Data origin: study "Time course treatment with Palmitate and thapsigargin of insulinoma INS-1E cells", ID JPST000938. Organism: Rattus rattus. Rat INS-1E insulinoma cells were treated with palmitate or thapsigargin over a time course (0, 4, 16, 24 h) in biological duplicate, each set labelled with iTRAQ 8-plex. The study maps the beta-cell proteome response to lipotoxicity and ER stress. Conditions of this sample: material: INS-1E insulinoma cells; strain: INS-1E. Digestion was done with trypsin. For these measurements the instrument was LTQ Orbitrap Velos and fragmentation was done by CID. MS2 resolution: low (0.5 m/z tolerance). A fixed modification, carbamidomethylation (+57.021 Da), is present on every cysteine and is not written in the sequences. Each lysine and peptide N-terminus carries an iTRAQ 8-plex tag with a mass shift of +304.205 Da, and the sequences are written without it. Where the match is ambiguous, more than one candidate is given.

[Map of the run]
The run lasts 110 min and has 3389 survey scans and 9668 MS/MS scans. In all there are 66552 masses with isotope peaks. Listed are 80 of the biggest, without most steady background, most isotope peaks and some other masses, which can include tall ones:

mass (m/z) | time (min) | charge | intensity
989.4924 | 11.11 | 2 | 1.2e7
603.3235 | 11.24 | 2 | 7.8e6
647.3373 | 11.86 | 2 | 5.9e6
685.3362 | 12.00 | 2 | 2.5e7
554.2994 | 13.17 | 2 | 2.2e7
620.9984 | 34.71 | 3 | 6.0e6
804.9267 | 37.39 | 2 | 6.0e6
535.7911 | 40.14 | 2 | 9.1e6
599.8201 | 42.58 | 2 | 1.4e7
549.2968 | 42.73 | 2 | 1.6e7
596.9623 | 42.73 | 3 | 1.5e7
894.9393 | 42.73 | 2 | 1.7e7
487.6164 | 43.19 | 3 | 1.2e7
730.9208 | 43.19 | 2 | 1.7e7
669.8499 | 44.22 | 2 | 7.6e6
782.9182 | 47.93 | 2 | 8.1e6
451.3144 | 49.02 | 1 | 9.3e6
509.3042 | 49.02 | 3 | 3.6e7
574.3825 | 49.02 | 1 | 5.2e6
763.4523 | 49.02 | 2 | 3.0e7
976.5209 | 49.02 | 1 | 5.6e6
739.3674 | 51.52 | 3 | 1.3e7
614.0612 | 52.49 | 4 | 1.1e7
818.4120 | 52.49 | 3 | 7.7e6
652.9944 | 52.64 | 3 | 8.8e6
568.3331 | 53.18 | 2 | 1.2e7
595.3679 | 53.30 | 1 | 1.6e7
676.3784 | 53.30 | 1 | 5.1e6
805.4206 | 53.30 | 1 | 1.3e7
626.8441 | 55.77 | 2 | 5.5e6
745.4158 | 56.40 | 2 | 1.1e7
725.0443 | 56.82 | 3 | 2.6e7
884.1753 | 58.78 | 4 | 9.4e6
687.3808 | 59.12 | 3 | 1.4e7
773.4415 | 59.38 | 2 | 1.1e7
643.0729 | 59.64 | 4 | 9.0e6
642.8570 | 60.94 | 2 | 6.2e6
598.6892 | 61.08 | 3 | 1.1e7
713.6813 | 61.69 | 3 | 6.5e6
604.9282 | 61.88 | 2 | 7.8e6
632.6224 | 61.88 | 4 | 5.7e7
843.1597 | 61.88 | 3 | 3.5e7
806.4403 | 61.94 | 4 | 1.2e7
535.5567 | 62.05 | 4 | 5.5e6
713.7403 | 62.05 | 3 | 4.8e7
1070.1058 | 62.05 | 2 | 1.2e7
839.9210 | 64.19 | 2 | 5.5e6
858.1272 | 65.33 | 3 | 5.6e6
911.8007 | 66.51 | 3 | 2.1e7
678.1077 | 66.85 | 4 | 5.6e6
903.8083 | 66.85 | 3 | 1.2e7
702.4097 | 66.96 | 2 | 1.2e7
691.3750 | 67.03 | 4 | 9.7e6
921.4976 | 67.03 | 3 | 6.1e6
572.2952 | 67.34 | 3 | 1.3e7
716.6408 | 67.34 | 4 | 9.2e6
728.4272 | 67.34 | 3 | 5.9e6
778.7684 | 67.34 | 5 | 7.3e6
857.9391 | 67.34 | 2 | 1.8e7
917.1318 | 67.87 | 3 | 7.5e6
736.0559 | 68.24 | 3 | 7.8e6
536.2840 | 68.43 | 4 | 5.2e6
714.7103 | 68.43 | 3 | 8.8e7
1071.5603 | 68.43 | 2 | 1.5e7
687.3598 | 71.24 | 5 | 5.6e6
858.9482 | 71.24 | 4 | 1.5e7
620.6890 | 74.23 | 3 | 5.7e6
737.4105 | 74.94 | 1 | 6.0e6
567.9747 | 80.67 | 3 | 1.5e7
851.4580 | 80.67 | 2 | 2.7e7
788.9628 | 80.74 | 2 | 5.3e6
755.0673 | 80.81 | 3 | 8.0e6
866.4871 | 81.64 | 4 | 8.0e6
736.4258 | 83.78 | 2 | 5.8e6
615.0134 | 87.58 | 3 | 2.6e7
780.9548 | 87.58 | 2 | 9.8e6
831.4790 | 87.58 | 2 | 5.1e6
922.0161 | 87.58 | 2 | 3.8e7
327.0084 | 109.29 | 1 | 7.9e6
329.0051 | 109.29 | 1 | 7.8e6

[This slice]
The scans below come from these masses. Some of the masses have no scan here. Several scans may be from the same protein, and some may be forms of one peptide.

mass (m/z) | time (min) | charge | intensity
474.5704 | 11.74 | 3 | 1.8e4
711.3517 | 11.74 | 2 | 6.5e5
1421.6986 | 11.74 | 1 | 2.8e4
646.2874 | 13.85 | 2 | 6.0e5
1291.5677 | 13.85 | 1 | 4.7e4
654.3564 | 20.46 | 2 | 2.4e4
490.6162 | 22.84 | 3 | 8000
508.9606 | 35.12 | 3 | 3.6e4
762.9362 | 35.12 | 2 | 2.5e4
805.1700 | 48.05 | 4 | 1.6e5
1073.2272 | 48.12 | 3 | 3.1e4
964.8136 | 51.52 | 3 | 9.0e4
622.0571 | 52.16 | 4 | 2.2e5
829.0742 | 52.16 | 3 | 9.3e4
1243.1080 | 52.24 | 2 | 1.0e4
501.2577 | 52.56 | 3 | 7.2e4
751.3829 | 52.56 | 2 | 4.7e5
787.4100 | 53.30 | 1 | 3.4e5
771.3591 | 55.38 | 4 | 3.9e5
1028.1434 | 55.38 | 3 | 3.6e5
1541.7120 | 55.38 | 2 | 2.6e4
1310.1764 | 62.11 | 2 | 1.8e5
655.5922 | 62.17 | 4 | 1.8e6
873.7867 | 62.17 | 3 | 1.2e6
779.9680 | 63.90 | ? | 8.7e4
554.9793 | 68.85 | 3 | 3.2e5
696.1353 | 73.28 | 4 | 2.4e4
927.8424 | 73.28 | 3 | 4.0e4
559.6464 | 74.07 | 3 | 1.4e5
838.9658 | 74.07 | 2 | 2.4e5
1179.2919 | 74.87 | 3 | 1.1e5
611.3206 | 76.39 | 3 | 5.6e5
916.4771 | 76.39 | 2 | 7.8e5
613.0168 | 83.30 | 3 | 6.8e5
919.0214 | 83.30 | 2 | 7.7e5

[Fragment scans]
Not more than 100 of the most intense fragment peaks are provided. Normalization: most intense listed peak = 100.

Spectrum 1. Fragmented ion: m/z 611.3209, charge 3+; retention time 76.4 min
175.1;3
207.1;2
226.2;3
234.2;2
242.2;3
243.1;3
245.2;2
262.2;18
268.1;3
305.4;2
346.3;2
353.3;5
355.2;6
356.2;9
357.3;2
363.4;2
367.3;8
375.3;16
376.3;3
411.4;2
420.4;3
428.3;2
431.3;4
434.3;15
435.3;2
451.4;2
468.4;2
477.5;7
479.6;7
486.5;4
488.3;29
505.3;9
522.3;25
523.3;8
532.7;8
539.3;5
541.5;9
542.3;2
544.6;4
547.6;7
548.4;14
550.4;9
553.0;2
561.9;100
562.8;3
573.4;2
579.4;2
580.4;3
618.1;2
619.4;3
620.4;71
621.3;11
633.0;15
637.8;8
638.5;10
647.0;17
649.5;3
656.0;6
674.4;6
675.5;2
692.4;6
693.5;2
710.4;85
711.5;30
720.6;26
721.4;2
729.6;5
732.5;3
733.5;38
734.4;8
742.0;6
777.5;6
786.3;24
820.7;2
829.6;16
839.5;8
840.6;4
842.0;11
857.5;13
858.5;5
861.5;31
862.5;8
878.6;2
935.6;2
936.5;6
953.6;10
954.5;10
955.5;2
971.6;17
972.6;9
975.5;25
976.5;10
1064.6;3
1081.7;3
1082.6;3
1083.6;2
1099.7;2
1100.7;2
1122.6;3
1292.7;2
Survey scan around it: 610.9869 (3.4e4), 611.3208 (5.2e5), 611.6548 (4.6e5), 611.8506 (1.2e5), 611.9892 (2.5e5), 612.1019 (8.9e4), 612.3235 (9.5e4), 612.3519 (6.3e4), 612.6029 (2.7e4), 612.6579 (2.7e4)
Annotated peaks: 175.1 y_1; 262.2 y_2; 375.3 y_3; 522.3 y_4; 710.4 y_6; 356.2 y_6++; 857.5 y_7; 971.6 y_8; 486.5 y_8++; 1099.7 y_9; 550.4 y_9++; 434.3 b_1; 505.3 b_2; 620.4 b_3; 733.5 b_4; 367.3 b_4++; 861.5 b_5; 975.5 b_6; 488.3 b_6++; 1122.6 b_7; 561.9 b_7++; 786.3 b_11++; 829.6 b_12++; 245.2 y_2-NH3; 839.5 y_7-H2O; 953.6 y_8-H2O; 541.5 y_9-H2O++; 1292.7 b_9-H2O; 647.0 b_9-H2O++; 720.6 b_10-H2O++; 376.3 y_3 M+1; 435.3 b_1 M+1; 523.3 y_4 M+1; 621.3 b_3 M+1; 711.5 y_6 M+1; 734.4 b_4 M+1; 840.6 y_7-H2O M+1; 858.5 y_7 M+1; 862.5 b_5 M+1; 972.6 y_8 M+1; 976.5 b_6 M+1; 1100.7 y_9 M+1
Peptide matches:
  EADIQNFTSFISR: near certain

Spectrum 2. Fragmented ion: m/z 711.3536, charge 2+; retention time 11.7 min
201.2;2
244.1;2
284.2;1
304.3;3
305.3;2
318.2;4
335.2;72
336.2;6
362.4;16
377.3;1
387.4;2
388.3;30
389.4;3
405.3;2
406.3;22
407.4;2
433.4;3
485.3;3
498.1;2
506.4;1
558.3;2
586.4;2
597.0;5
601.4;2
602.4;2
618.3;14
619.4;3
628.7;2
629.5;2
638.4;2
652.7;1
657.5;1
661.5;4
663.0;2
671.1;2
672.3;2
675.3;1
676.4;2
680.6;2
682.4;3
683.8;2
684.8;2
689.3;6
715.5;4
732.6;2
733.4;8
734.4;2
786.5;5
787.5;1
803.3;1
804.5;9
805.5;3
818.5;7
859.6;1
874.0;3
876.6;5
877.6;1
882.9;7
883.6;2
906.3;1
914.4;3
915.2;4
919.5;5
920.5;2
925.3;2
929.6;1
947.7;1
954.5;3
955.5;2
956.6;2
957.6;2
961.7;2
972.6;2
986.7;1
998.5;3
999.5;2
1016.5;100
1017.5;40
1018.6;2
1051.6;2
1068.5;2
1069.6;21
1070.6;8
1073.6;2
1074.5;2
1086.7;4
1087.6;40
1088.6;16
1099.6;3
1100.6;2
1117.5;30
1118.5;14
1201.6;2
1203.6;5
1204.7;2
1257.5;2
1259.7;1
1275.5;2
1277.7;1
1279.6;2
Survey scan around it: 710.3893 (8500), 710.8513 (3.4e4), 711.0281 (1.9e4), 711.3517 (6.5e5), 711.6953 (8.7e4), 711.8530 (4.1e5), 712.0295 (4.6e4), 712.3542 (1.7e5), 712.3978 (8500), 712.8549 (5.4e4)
Annotated peaks: 335.2 y_2; 618.3 y_5; 689.3 y_6; 818.5 y_7; 919.5 y_8; 1016.5 y_9; 406.3 b_1; 733.4 b_4; 804.5 b_5; 972.6 b_7; 1087.6 b_8; 318.2 y_2-NH3; 601.4 y_5-NH3; 998.5 y_9-H2O; 715.5 b_4-H2O; 786.5 b_5-H2O; 954.5 b_7-H2O; 1069.6 b_8-H2O; 407.4 b_1 M+1; 619.4 y_5 M+1; 734.4 b_4 M+1; 787.5 b_5-H2O M+1; 805.5 b_5 M+1; 920.5 y_8 M+1; 955.5 b_7-H2O M+1; 1017.5 y_9 M+1; 1070.6 b_8-H2O M+1; 1088.6 b_8 M+1
Peptide matches:
  TPTEAPADCR: near certain

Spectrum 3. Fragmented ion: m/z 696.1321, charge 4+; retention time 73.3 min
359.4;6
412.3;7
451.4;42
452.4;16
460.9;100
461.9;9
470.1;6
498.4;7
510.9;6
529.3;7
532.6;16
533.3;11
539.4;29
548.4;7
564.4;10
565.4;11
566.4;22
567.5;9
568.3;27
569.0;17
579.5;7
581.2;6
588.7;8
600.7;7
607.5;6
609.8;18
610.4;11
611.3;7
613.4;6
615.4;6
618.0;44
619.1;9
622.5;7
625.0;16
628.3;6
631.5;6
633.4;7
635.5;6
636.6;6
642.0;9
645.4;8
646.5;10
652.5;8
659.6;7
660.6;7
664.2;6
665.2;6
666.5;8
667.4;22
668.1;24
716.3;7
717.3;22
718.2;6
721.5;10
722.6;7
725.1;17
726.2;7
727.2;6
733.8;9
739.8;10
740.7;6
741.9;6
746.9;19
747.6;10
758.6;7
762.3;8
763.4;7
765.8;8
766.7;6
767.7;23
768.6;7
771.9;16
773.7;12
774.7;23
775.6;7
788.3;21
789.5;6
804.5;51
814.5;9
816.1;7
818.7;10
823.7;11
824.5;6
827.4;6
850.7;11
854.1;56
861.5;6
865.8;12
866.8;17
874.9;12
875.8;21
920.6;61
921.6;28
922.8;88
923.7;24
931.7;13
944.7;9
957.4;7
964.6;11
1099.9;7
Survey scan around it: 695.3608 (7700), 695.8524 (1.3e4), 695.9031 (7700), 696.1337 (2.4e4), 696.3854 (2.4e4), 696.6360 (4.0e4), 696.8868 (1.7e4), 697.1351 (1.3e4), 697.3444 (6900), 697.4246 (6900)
Annotated peaks: 451.4 y_1; 566.4 y_2; 920.6 y_5; 460.9 y_5++; 625.0 y_8++; 725.1 y_10++; 774.7 y_11++; 646.5 b_3; 788.3 b_5; 618.0 b_9++; 667.4 b_10++; 767.7 b_12++; 931.7 b_15++; 548.4 y_2-H2O; 922.8 b_15-H2O++; 717.3 b_4 or b_11++; 452.4 y_1 M+1; 567.5 y_2 M+1; 789.5 b_5 M+1; 921.6 y_5 M+1
Peptide matches:
  INNAAFEAVVVTNTIPQEDK: near certain

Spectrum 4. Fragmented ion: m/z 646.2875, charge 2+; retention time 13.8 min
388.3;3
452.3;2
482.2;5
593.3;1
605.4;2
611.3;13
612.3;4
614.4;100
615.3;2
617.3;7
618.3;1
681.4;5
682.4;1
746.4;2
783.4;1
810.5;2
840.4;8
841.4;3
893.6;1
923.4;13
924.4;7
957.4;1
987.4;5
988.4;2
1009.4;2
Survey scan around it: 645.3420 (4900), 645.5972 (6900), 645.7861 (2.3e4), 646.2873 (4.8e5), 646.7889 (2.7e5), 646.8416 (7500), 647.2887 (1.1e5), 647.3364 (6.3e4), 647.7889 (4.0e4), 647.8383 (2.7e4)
Annotated peaks: 482.2 y_3; 611.3 y_4; 840.4 y_7; 452.3 b_1; 681.4 b_4; 810.5 b_5; 593.3 y_4-H2O; 612.3 y_4 M+1; 682.4 b_4 M+1; 841.4 y_7 M+1
Peptide matches:
  M(ox)GGDEFCR: near certain

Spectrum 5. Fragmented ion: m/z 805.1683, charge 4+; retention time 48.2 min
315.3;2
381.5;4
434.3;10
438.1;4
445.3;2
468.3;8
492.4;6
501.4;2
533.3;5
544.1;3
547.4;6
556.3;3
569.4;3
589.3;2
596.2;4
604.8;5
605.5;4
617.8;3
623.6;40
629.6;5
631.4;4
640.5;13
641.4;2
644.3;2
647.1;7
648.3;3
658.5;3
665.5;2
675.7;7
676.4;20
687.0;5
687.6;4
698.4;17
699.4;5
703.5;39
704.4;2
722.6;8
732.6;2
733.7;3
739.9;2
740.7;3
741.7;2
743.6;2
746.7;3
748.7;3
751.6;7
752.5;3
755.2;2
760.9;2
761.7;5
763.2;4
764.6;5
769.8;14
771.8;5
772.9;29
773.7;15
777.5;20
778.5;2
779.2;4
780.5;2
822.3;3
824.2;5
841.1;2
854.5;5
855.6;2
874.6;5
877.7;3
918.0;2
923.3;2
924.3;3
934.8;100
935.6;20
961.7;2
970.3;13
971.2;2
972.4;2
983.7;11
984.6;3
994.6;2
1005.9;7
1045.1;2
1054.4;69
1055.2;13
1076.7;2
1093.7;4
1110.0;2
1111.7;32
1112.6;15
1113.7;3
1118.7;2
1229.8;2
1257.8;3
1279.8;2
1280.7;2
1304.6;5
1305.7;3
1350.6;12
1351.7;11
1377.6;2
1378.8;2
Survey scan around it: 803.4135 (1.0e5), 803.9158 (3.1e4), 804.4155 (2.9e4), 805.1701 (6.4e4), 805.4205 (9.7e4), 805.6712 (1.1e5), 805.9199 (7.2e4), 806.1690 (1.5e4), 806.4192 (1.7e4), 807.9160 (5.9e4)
Annotated peaks: 761.7 y_4; 874.6 y_5; 1257.8 y_9; 934.8 y_15++; 623.6 y_15+++; 970.3 y_16++; 1054.4 y_18++; 703.5 y_18+++; 468.3 b_1; 569.4 b_2; 698.4 b_3; 854.5 b_5; 983.7 b_6; 1111.7 b_7; 1279.8 b_9; 640.5 b_9++; 1350.6 b_10; 777.5 y_12-H2O++; 699.4 b_3 M+1; 855.6 b_5 M+1; 984.6 b_6 M+1; 1112.6 b_7 M+1; 1280.7 b_9 M+1; 1351.7 b_10 M+1
Peptide matches:
  YTEVGEQPAAPQAQADGNPDIPKGR: near certain

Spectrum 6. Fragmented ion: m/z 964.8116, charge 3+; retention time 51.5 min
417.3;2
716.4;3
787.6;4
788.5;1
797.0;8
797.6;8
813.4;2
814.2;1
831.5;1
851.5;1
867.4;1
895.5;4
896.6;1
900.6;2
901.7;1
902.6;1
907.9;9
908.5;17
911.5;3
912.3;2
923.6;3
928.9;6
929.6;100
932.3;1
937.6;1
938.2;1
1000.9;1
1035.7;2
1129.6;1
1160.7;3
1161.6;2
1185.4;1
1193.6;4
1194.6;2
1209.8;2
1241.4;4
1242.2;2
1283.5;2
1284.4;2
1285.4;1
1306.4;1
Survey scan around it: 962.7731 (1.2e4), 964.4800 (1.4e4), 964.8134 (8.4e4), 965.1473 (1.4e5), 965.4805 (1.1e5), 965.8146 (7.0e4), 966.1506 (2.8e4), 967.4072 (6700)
Annotated peaks: 417.3 y_3; 716.4 y_6; 787.6 y_7; 1160.7 y_10; 797.0 y_11++; 911.5 b_5; 788.5 y_7 M+1; 1161.6 y_10 M+1
Peptide matches:
  SM(diox)EQVCGGDKPYIAPSDLER: long shot

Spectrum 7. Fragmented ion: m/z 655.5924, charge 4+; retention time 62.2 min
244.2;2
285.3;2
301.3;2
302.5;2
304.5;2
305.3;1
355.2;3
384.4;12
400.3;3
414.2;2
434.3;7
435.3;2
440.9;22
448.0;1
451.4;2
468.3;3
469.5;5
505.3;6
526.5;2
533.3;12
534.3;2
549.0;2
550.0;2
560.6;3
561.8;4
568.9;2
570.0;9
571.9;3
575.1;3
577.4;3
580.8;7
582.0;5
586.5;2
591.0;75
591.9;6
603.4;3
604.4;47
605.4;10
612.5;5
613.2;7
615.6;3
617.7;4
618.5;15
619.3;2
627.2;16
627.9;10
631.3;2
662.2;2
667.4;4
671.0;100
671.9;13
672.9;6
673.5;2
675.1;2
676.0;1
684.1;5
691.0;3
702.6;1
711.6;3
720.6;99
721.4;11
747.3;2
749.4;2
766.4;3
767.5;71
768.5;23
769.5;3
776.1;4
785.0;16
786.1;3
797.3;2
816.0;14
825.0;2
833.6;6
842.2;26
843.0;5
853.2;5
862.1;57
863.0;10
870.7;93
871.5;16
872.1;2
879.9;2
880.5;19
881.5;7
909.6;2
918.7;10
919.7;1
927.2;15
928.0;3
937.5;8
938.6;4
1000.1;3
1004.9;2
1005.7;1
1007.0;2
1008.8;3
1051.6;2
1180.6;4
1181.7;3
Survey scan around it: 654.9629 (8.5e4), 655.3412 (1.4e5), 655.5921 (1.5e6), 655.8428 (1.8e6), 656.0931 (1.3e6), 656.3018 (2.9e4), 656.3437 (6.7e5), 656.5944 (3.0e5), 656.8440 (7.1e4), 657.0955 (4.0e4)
Annotated peaks: 570.0 y_6++; 671.0 y_8++; 785.0 y_10++; 842.2 y_11++; 927.2 y_13++; 434.3 b_1; 533.3 b_2; 604.4 b_3; 767.5 b_4; 384.4 b_4++; 937.5 b_6; 1051.6 b_7; 1180.6 b_8; 591.0 b_8++; 1007.0 b_15++; 749.4 b_4-H2O; 440.9 y_4++ or b_5++; 618.5 y_13+++ or y_7-H2O++; 720.6 y_3 or y_9++; 870.7 y_12++ or b_13++; 880.5 y_4 or b_5; 435.3 b_1 M+1; 534.3 b_2 M+1; 605.4 b_3 M+1; 768.5 b_4 M+1; 938.6 b_6 M+1; 1181.7 b_8 M+1
Peptide matches:
  EVAYLGNEVSDEECLKR: near certain

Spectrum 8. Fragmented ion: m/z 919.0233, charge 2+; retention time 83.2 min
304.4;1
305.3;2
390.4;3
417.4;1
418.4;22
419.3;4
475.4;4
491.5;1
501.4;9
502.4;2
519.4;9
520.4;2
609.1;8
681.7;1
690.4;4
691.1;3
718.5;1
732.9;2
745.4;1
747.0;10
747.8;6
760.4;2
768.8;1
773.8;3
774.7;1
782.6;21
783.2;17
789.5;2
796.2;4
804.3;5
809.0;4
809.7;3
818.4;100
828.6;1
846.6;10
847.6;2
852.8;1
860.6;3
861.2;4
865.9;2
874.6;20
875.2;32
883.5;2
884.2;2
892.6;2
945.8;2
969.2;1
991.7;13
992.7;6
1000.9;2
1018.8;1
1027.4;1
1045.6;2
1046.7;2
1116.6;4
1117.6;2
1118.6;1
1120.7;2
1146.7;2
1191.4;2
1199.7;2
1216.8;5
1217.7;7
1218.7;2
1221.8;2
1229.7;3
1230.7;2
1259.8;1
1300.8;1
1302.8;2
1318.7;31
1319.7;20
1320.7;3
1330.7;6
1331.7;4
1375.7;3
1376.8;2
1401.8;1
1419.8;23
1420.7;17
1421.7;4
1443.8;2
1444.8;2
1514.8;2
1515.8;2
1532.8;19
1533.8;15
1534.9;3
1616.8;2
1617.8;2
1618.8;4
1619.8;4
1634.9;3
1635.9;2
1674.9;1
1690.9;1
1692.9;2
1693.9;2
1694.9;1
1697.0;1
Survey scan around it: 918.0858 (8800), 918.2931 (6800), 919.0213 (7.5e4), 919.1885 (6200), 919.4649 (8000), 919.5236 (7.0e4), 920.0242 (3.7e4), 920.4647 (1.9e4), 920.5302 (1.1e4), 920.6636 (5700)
Annotated peaks: 892.6 y_8; 991.7 y_9; 1318.7 y_12; 1419.8 y_13; 418.4 b_1; 519.4 b_2; 846.6 b_5; 945.8 b_6; 1216.8 b_8; 690.4 b_9++; 747.0 b_10++; 782.6 b_11++; 1634.9 b_12; 501.4 b_2-H2O; 390.4 a_1; 818.4 b_12++ or a_5; 874.6 b_13++ or y_8-H2O; 419.3 b_1 M+1; 502.4 b_2-H2O M+1; 520.4 b_2 M+1; 847.6 b_5 M+1; 992.7 y_9 M+1; 1319.7 y_12 M+1; 1420.7 y_13 M+1; 1635.9 b_12 M+1
Peptide matches:
  LTPTEVRDYLAAIA: near certain

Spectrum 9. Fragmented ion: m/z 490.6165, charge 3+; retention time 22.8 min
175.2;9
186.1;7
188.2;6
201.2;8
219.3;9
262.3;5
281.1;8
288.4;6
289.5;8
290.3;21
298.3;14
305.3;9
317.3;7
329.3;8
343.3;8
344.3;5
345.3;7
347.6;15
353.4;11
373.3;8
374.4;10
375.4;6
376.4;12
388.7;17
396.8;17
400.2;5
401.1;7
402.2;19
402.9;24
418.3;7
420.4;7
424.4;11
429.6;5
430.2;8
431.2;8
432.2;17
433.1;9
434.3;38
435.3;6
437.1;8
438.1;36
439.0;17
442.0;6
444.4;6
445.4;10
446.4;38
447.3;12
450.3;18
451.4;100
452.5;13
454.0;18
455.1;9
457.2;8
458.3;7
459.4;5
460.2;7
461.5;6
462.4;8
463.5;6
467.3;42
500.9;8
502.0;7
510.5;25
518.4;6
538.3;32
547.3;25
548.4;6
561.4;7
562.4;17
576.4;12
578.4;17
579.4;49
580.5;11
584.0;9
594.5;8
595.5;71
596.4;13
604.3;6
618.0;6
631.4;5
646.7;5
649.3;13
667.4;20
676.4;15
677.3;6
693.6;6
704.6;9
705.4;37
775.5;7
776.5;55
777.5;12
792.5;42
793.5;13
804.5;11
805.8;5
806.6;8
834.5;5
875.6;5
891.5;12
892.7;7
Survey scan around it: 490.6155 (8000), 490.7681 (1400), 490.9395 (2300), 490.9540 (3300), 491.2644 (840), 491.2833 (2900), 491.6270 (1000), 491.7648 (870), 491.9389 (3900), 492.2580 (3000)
Annotated peaks: 451.4 y_1; 579.4 y_2; 290.3 y_2++; 376.4 b_1; 576.4 b_3; 776.5 b_5; 388.7 b_5++; 891.5 b_6; 446.4 b_6++; 510.5 b_7++; 452.5 y_1 M+1; 580.5 y_2 M+1; 777.5 b_5 M+1; 892.7 b_6 M+1
Peptide matches:
  AAESIDQK: very likely
  ELEQSQK: long shot
Different peptides fit this precursor.

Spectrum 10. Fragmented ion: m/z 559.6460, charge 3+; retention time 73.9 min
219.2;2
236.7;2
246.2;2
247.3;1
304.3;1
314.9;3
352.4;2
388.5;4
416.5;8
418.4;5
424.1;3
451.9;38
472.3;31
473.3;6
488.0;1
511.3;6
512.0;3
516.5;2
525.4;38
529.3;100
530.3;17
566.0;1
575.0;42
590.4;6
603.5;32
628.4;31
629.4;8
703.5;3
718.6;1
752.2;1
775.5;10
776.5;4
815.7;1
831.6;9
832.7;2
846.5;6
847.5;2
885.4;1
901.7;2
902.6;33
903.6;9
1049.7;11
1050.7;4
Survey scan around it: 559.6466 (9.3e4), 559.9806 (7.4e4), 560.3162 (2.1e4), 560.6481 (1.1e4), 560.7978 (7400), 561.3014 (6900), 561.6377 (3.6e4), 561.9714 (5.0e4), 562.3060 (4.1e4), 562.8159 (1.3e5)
Annotated peaks: 246.2 y_2; 472.3 y_4; 529.3 y_5; 628.4 y_6; 314.9 y_6++; 775.5 y_7; 388.5 y_7++; 846.5 y_8; 424.1 y_8++; 418.4 b_1; 590.4 b_3; 703.5 b_4; 831.6 b_5; 902.6 b_6; 451.9 b_6++; 1049.7 b_7; 525.4 b_7++; 575.0 b_8++; 603.5 b_9++; 511.3 y_5-H2O; 473.3 y_4 M+1; 530.3 y_5 M+1; 629.4 y_6 M+1; 776.5 y_7 M+1; 832.7 b_5 M+1; 847.5 y_8 M+1; 903.6 b_6 M+1; 1050.7 b_7 M+1
Peptide matches:
  IGDLQAFVGPEAR: near certain

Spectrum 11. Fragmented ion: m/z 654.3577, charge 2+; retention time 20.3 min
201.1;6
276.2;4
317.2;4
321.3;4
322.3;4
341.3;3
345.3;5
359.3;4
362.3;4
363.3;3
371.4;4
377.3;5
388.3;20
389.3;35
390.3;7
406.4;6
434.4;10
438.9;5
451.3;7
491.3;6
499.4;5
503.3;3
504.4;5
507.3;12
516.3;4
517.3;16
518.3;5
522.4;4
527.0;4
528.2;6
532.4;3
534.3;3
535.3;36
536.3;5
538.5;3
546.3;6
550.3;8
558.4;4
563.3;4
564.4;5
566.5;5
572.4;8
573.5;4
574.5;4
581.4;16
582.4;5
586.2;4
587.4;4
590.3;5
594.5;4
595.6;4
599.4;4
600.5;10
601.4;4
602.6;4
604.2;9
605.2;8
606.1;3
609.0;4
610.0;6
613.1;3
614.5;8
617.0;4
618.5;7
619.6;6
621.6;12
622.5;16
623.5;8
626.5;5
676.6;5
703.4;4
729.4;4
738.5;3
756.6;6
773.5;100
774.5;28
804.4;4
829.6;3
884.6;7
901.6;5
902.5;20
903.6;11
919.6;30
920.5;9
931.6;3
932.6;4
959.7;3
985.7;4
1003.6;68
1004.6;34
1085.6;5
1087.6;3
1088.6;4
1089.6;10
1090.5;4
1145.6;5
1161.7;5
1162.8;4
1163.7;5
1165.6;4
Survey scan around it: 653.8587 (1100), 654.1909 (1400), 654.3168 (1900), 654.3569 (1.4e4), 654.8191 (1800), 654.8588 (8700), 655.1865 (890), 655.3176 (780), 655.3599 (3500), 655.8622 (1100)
Annotated peaks: 276.2 y_2; 389.3 y_3; 504.4 y_4; 773.5 y_7; 902.5 y_8; 406.4 b_1; 535.3 b_2; 703.4 b_4; 804.4 b_5; 919.6 b_6; 884.6 y_8-H2O; 517.3 b_2-H2O; 614.5 b_3-H2O; 901.6 b_6-H2O; 507.3 a_2; 390.3 y_3 M+1; 518.3 b_2-H2O M+1; 536.3 b_2 M+1; 774.5 y_7 M+1; 903.6 y_8 M+1; 920.5 b_6 M+1
Peptide matches:
  TEPATDLTR: near certain

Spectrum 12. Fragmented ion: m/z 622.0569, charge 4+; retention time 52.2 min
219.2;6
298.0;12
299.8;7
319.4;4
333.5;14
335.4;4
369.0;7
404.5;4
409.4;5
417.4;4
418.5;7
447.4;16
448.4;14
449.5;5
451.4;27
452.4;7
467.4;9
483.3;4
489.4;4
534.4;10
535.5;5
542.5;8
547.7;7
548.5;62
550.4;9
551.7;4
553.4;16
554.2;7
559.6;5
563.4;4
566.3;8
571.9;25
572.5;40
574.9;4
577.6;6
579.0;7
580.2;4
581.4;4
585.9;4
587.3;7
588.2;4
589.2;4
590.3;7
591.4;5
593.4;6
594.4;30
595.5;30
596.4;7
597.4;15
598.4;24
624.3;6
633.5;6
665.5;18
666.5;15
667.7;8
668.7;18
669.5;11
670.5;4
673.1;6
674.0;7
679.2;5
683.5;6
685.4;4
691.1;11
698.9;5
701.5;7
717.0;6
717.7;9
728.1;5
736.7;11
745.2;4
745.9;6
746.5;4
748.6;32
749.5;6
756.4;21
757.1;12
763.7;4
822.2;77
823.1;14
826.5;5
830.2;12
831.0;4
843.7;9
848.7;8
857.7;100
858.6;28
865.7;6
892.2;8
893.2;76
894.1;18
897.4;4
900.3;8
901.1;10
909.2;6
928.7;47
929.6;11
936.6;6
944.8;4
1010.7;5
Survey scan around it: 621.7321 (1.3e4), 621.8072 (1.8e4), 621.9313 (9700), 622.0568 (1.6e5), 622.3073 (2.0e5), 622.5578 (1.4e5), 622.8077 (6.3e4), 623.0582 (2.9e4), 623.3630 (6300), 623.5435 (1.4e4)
Annotated peaks: 451.4 y_1; 598.4 y_2; 756.4 y_4; 553.4 y_7++; 418.5 b_1; 489.4 b_2; 746.5 b_4; 691.1 b_9++; 748.6 b_10++; 830.2 b_11++; 928.7 b_6-H2O; 452.4 y_1 M+1; 929.6 b_6-H2O M+1
Peptide matches:
  LAEQAERYDDM(diox)ASAM(ox)K: very likely

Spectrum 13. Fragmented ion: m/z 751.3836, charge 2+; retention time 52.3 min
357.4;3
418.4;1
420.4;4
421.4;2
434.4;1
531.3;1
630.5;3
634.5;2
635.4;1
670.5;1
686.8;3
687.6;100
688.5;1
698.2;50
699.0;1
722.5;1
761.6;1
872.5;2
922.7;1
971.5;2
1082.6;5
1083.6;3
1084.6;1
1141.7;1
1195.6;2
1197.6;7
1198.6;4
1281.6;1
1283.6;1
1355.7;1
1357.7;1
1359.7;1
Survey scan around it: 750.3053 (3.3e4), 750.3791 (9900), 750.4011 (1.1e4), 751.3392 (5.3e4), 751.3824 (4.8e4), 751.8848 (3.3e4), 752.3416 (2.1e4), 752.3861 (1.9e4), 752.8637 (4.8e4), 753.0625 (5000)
Annotated peaks: 630.5 y_6; 1082.6 y_9; 420.4 b_1; 872.5 b_4; 971.5 b_5; 1141.7 b_7; 1083.6 y_9 M+1
Peptide matches:
  DCYEVLGVSR: very likely

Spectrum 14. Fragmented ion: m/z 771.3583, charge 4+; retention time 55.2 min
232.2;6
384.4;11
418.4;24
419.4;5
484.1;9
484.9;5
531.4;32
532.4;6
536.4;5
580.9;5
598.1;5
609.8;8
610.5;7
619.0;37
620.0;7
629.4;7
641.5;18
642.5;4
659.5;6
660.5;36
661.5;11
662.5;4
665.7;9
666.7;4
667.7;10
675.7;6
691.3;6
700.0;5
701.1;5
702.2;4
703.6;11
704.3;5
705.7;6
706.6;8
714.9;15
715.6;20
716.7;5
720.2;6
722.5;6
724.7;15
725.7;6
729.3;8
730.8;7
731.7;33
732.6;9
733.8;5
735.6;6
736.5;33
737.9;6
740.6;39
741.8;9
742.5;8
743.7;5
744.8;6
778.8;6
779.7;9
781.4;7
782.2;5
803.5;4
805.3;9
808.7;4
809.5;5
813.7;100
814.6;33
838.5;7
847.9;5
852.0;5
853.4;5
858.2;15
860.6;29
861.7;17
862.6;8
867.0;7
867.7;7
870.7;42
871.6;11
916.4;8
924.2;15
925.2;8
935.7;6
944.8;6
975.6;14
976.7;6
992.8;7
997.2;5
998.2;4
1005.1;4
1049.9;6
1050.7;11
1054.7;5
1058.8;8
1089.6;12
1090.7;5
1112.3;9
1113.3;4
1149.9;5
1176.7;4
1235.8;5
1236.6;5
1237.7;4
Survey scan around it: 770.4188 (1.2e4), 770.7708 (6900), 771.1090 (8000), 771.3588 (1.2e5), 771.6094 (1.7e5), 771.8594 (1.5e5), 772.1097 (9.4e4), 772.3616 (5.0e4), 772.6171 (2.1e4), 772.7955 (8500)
Annotated peaks: 232.2 y_2; 384.4 y_6++; 641.5 y_11++; 867.0 y_14++; 924.2 y_15++; 665.7 y_16+++; 1054.7 y_17++; 1112.3 y_18++; 418.4 b_1; 531.4 b_2; 660.5 b_3; 731.7 b_4; 860.6 b_5; 975.6 b_6; 1089.6 b_7; 1236.6 b_8; 619.0 b_8++; 1058.8 b_15++; 858.2 y_14-H2O++; 703.6 a_4 or y_17+++; 419.4 b_1 M+1; 532.4 b_2 M+1; 661.5 b_3 M+1; 732.6 b_4 M+1; 861.7 b_5 M+1; 976.7 b_6 M+1; 1090.7 b_7 M+1; 1237.7 b_8 M+1
Peptide matches:
  LIEAEDNM(ox)NCQM(diox)SNITVTYRDGR: very likely

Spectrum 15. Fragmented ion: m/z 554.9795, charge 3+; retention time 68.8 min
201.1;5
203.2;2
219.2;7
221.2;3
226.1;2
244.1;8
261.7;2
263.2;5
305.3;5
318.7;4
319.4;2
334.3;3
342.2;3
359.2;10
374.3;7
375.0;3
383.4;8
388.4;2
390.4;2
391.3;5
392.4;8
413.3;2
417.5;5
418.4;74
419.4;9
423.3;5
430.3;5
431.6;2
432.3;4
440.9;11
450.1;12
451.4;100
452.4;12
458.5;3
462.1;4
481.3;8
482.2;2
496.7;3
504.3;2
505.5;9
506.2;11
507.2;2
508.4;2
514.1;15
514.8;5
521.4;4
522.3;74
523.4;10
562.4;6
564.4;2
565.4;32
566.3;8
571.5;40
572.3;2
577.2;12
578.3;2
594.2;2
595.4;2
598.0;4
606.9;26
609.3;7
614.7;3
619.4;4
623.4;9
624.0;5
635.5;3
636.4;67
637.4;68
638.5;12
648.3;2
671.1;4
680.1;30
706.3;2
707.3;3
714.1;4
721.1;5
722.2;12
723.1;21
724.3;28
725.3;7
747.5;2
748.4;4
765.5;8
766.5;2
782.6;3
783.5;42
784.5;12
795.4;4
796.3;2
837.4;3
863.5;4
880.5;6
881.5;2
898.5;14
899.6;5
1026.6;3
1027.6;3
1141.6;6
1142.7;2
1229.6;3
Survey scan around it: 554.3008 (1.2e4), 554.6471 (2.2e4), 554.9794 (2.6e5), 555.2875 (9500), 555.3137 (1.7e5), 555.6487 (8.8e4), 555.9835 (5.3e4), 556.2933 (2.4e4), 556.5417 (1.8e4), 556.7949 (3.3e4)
Annotated peaks: 451.4 y_1; 522.3 y_2; 637.4 y_3; 623.4 y_8++; 418.4 b_1; 565.4 b_2; 636.4 b_3; 783.5 b_4; 392.4 b_4++; 898.5 b_5; 450.1 b_5++; 1026.6 b_6; 1141.6 b_7; 571.5 b_7++; 606.9 b_8++; 504.3 y_2-H2O; 440.9 y_5++ or b_5-H2O++; 514.1 b_6++ or y_6++; 765.5 y_4 or b_4-H2O; 419.4 b_1 M+1; 452.4 y_1 M+1; 523.4 y_2 M+1; 566.3 b_2 M+1; 638.5 y_3 M+1; 784.5 b_4 M+1; 899.6 b_5 M+1; 1142.7 b_7 M+1
Peptide matches:
  IFAFDQDAK: near certain

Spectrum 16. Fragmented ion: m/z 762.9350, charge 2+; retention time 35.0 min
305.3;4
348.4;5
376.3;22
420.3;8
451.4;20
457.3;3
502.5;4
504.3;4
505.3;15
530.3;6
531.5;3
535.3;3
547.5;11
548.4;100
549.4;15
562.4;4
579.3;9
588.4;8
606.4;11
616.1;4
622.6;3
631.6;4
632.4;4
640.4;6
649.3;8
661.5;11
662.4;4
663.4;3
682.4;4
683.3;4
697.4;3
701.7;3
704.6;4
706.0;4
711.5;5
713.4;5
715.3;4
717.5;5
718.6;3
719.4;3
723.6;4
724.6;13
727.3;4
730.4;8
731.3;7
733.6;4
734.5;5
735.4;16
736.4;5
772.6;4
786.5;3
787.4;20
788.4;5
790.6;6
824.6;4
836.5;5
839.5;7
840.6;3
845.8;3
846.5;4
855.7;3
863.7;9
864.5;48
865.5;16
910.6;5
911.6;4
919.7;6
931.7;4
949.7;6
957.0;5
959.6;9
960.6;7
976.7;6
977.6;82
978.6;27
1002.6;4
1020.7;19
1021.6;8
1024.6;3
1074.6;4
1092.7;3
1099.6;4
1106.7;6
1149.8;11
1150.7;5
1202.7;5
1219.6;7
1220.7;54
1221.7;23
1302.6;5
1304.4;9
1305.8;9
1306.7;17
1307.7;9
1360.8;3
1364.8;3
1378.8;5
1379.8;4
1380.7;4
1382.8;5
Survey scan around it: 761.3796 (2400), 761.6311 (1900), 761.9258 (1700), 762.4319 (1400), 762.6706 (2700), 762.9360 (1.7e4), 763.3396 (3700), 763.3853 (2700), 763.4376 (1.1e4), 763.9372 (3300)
Annotated peaks: 451.4 y_1; 548.4 y_2; 661.5 y_3; 790.6 y_4; 919.7 y_5; 1020.7 y_6; 1149.8 y_7; 376.3 b_1; 505.3 b_2; 606.4 b_3; 735.4 b_4; 864.5 b_5; 977.6 b_6; 1074.6 b_7; 772.6 y_4-H2O; 1002.6 y_6-H2O; 588.4 b_3-H2O; 846.5 b_5-H2O; 959.6 b_6-H2O; 348.4 a_1; 549.4 y_2 M+1; 662.4 y_3 M+1; 736.4 b_4 M+1; 865.5 b_5 M+1; 960.6 b_6-H2O M+1; 978.6 b_6 M+1; 1021.6 y_6 M+1; 1150.7 y_7 M+1
Peptide matches:
  AETEEIPK: near certain

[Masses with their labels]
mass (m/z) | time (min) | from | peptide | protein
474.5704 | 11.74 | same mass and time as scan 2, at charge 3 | TPTEAPADCR | Huwe1
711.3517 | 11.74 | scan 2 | TPTEAPADCR | Huwe1
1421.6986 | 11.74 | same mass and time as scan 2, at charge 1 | TPTEAPADCR | Huwe1
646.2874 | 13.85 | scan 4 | M(ox)GGDEFCR | Atl2
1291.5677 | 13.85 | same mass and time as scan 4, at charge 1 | M(ox)GGDEFCR | Atl2
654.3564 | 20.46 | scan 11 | TEPATDLTR | Lss
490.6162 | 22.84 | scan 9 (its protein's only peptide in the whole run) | AAESIDQK | Fnbp1 (rests on one peptide)
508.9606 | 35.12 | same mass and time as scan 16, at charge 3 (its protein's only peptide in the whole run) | AETEEIPK | Rock1 (rests on one peptide)
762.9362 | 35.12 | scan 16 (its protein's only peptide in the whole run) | AETEEIPK | Rock1 (rests on one peptide)
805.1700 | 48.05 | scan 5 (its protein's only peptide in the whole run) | YTEVGEQPAAPQAQADGNPDIPKGR | Kat6a (rests on one peptide)
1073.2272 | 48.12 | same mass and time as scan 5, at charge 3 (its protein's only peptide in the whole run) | YTEVGEQPAAPQAQADGNPDIPKGR | Kat6a (rests on one peptide)
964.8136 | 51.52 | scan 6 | SM(diox)EQVCGGDKPYIAPSDLER (only a guess) | Atl2, if the peptide is right
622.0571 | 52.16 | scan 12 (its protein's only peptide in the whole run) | LAEQAERYDDM(diox)ASAM(ox)K | Ywhah (rests on one peptide)
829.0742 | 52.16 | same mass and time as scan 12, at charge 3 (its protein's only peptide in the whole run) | LAEQAERYDDM(diox)ASAM(ox)K | Ywhah (rests on one peptide)
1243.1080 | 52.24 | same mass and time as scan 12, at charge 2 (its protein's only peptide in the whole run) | LAEQAERYDDM(diox)ASAM(ox)K | Ywhah (rests on one peptide)
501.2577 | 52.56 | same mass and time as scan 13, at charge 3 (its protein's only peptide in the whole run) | DCYEVLGVSR | Dnajc25 (rests on one peptide)
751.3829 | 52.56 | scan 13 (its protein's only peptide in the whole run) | DCYEVLGVSR | Dnajc25 (rests on one peptide)
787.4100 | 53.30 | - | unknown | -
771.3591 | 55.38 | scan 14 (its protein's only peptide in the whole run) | LIEAEDNM(ox)NCQM(diox)SNITVTYRDGR | Snrpd3 (rests on one peptide)
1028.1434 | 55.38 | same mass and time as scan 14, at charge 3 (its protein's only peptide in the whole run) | LIEAEDNM(ox)NCQM(diox)SNITVTYRDGR | Snrpd3 (rests on one peptide)
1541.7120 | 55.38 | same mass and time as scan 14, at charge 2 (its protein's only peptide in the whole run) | LIEAEDNM(ox)NCQM(diox)SNITVTYRDGR | Snrpd3 (rests on one peptide)
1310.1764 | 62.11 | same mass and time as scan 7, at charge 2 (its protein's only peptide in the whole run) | EVAYLGNEVSDEECLKR | Cmas (rests on one peptide)
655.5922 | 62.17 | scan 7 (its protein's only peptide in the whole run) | EVAYLGNEVSDEECLKR | Cmas (rests on one peptide)
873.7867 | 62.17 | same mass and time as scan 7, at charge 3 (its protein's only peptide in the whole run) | EVAYLGNEVSDEECLKR | Cmas (rests on one peptide)
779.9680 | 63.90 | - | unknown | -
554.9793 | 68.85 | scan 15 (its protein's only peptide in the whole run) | IFAFDQDAK | Nsun5 (rests on one peptide)
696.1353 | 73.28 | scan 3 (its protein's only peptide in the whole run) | INNAAFEAVVVTNTIPQEDK | Prps2 (rests on one peptide)
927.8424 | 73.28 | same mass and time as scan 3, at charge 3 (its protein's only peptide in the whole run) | INNAAFEAVVVTNTIPQEDK | Prps2 (rests on one peptide)
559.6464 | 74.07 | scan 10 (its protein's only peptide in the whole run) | IGDLQAFVGPEAR | Slc3a2 (rests on one peptide)
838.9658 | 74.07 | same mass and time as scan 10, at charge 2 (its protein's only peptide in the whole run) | IGDLQAFVGPEAR | Slc3a2 (rests on one peptide)
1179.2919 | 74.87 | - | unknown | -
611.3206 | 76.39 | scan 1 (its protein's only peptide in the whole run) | EADIQNFTSFISR | Eci1 (rests on one peptide)
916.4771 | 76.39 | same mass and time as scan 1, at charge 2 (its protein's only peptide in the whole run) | EADIQNFTSFISR | Eci1 (rests on one peptide)
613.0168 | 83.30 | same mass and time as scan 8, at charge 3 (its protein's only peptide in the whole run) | LTPTEVRDYLAAIA | Psma2 (rests on one peptide)
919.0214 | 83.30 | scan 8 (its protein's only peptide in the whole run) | LTPTEVRDYLAAIA | Psma2 (rests on one peptide)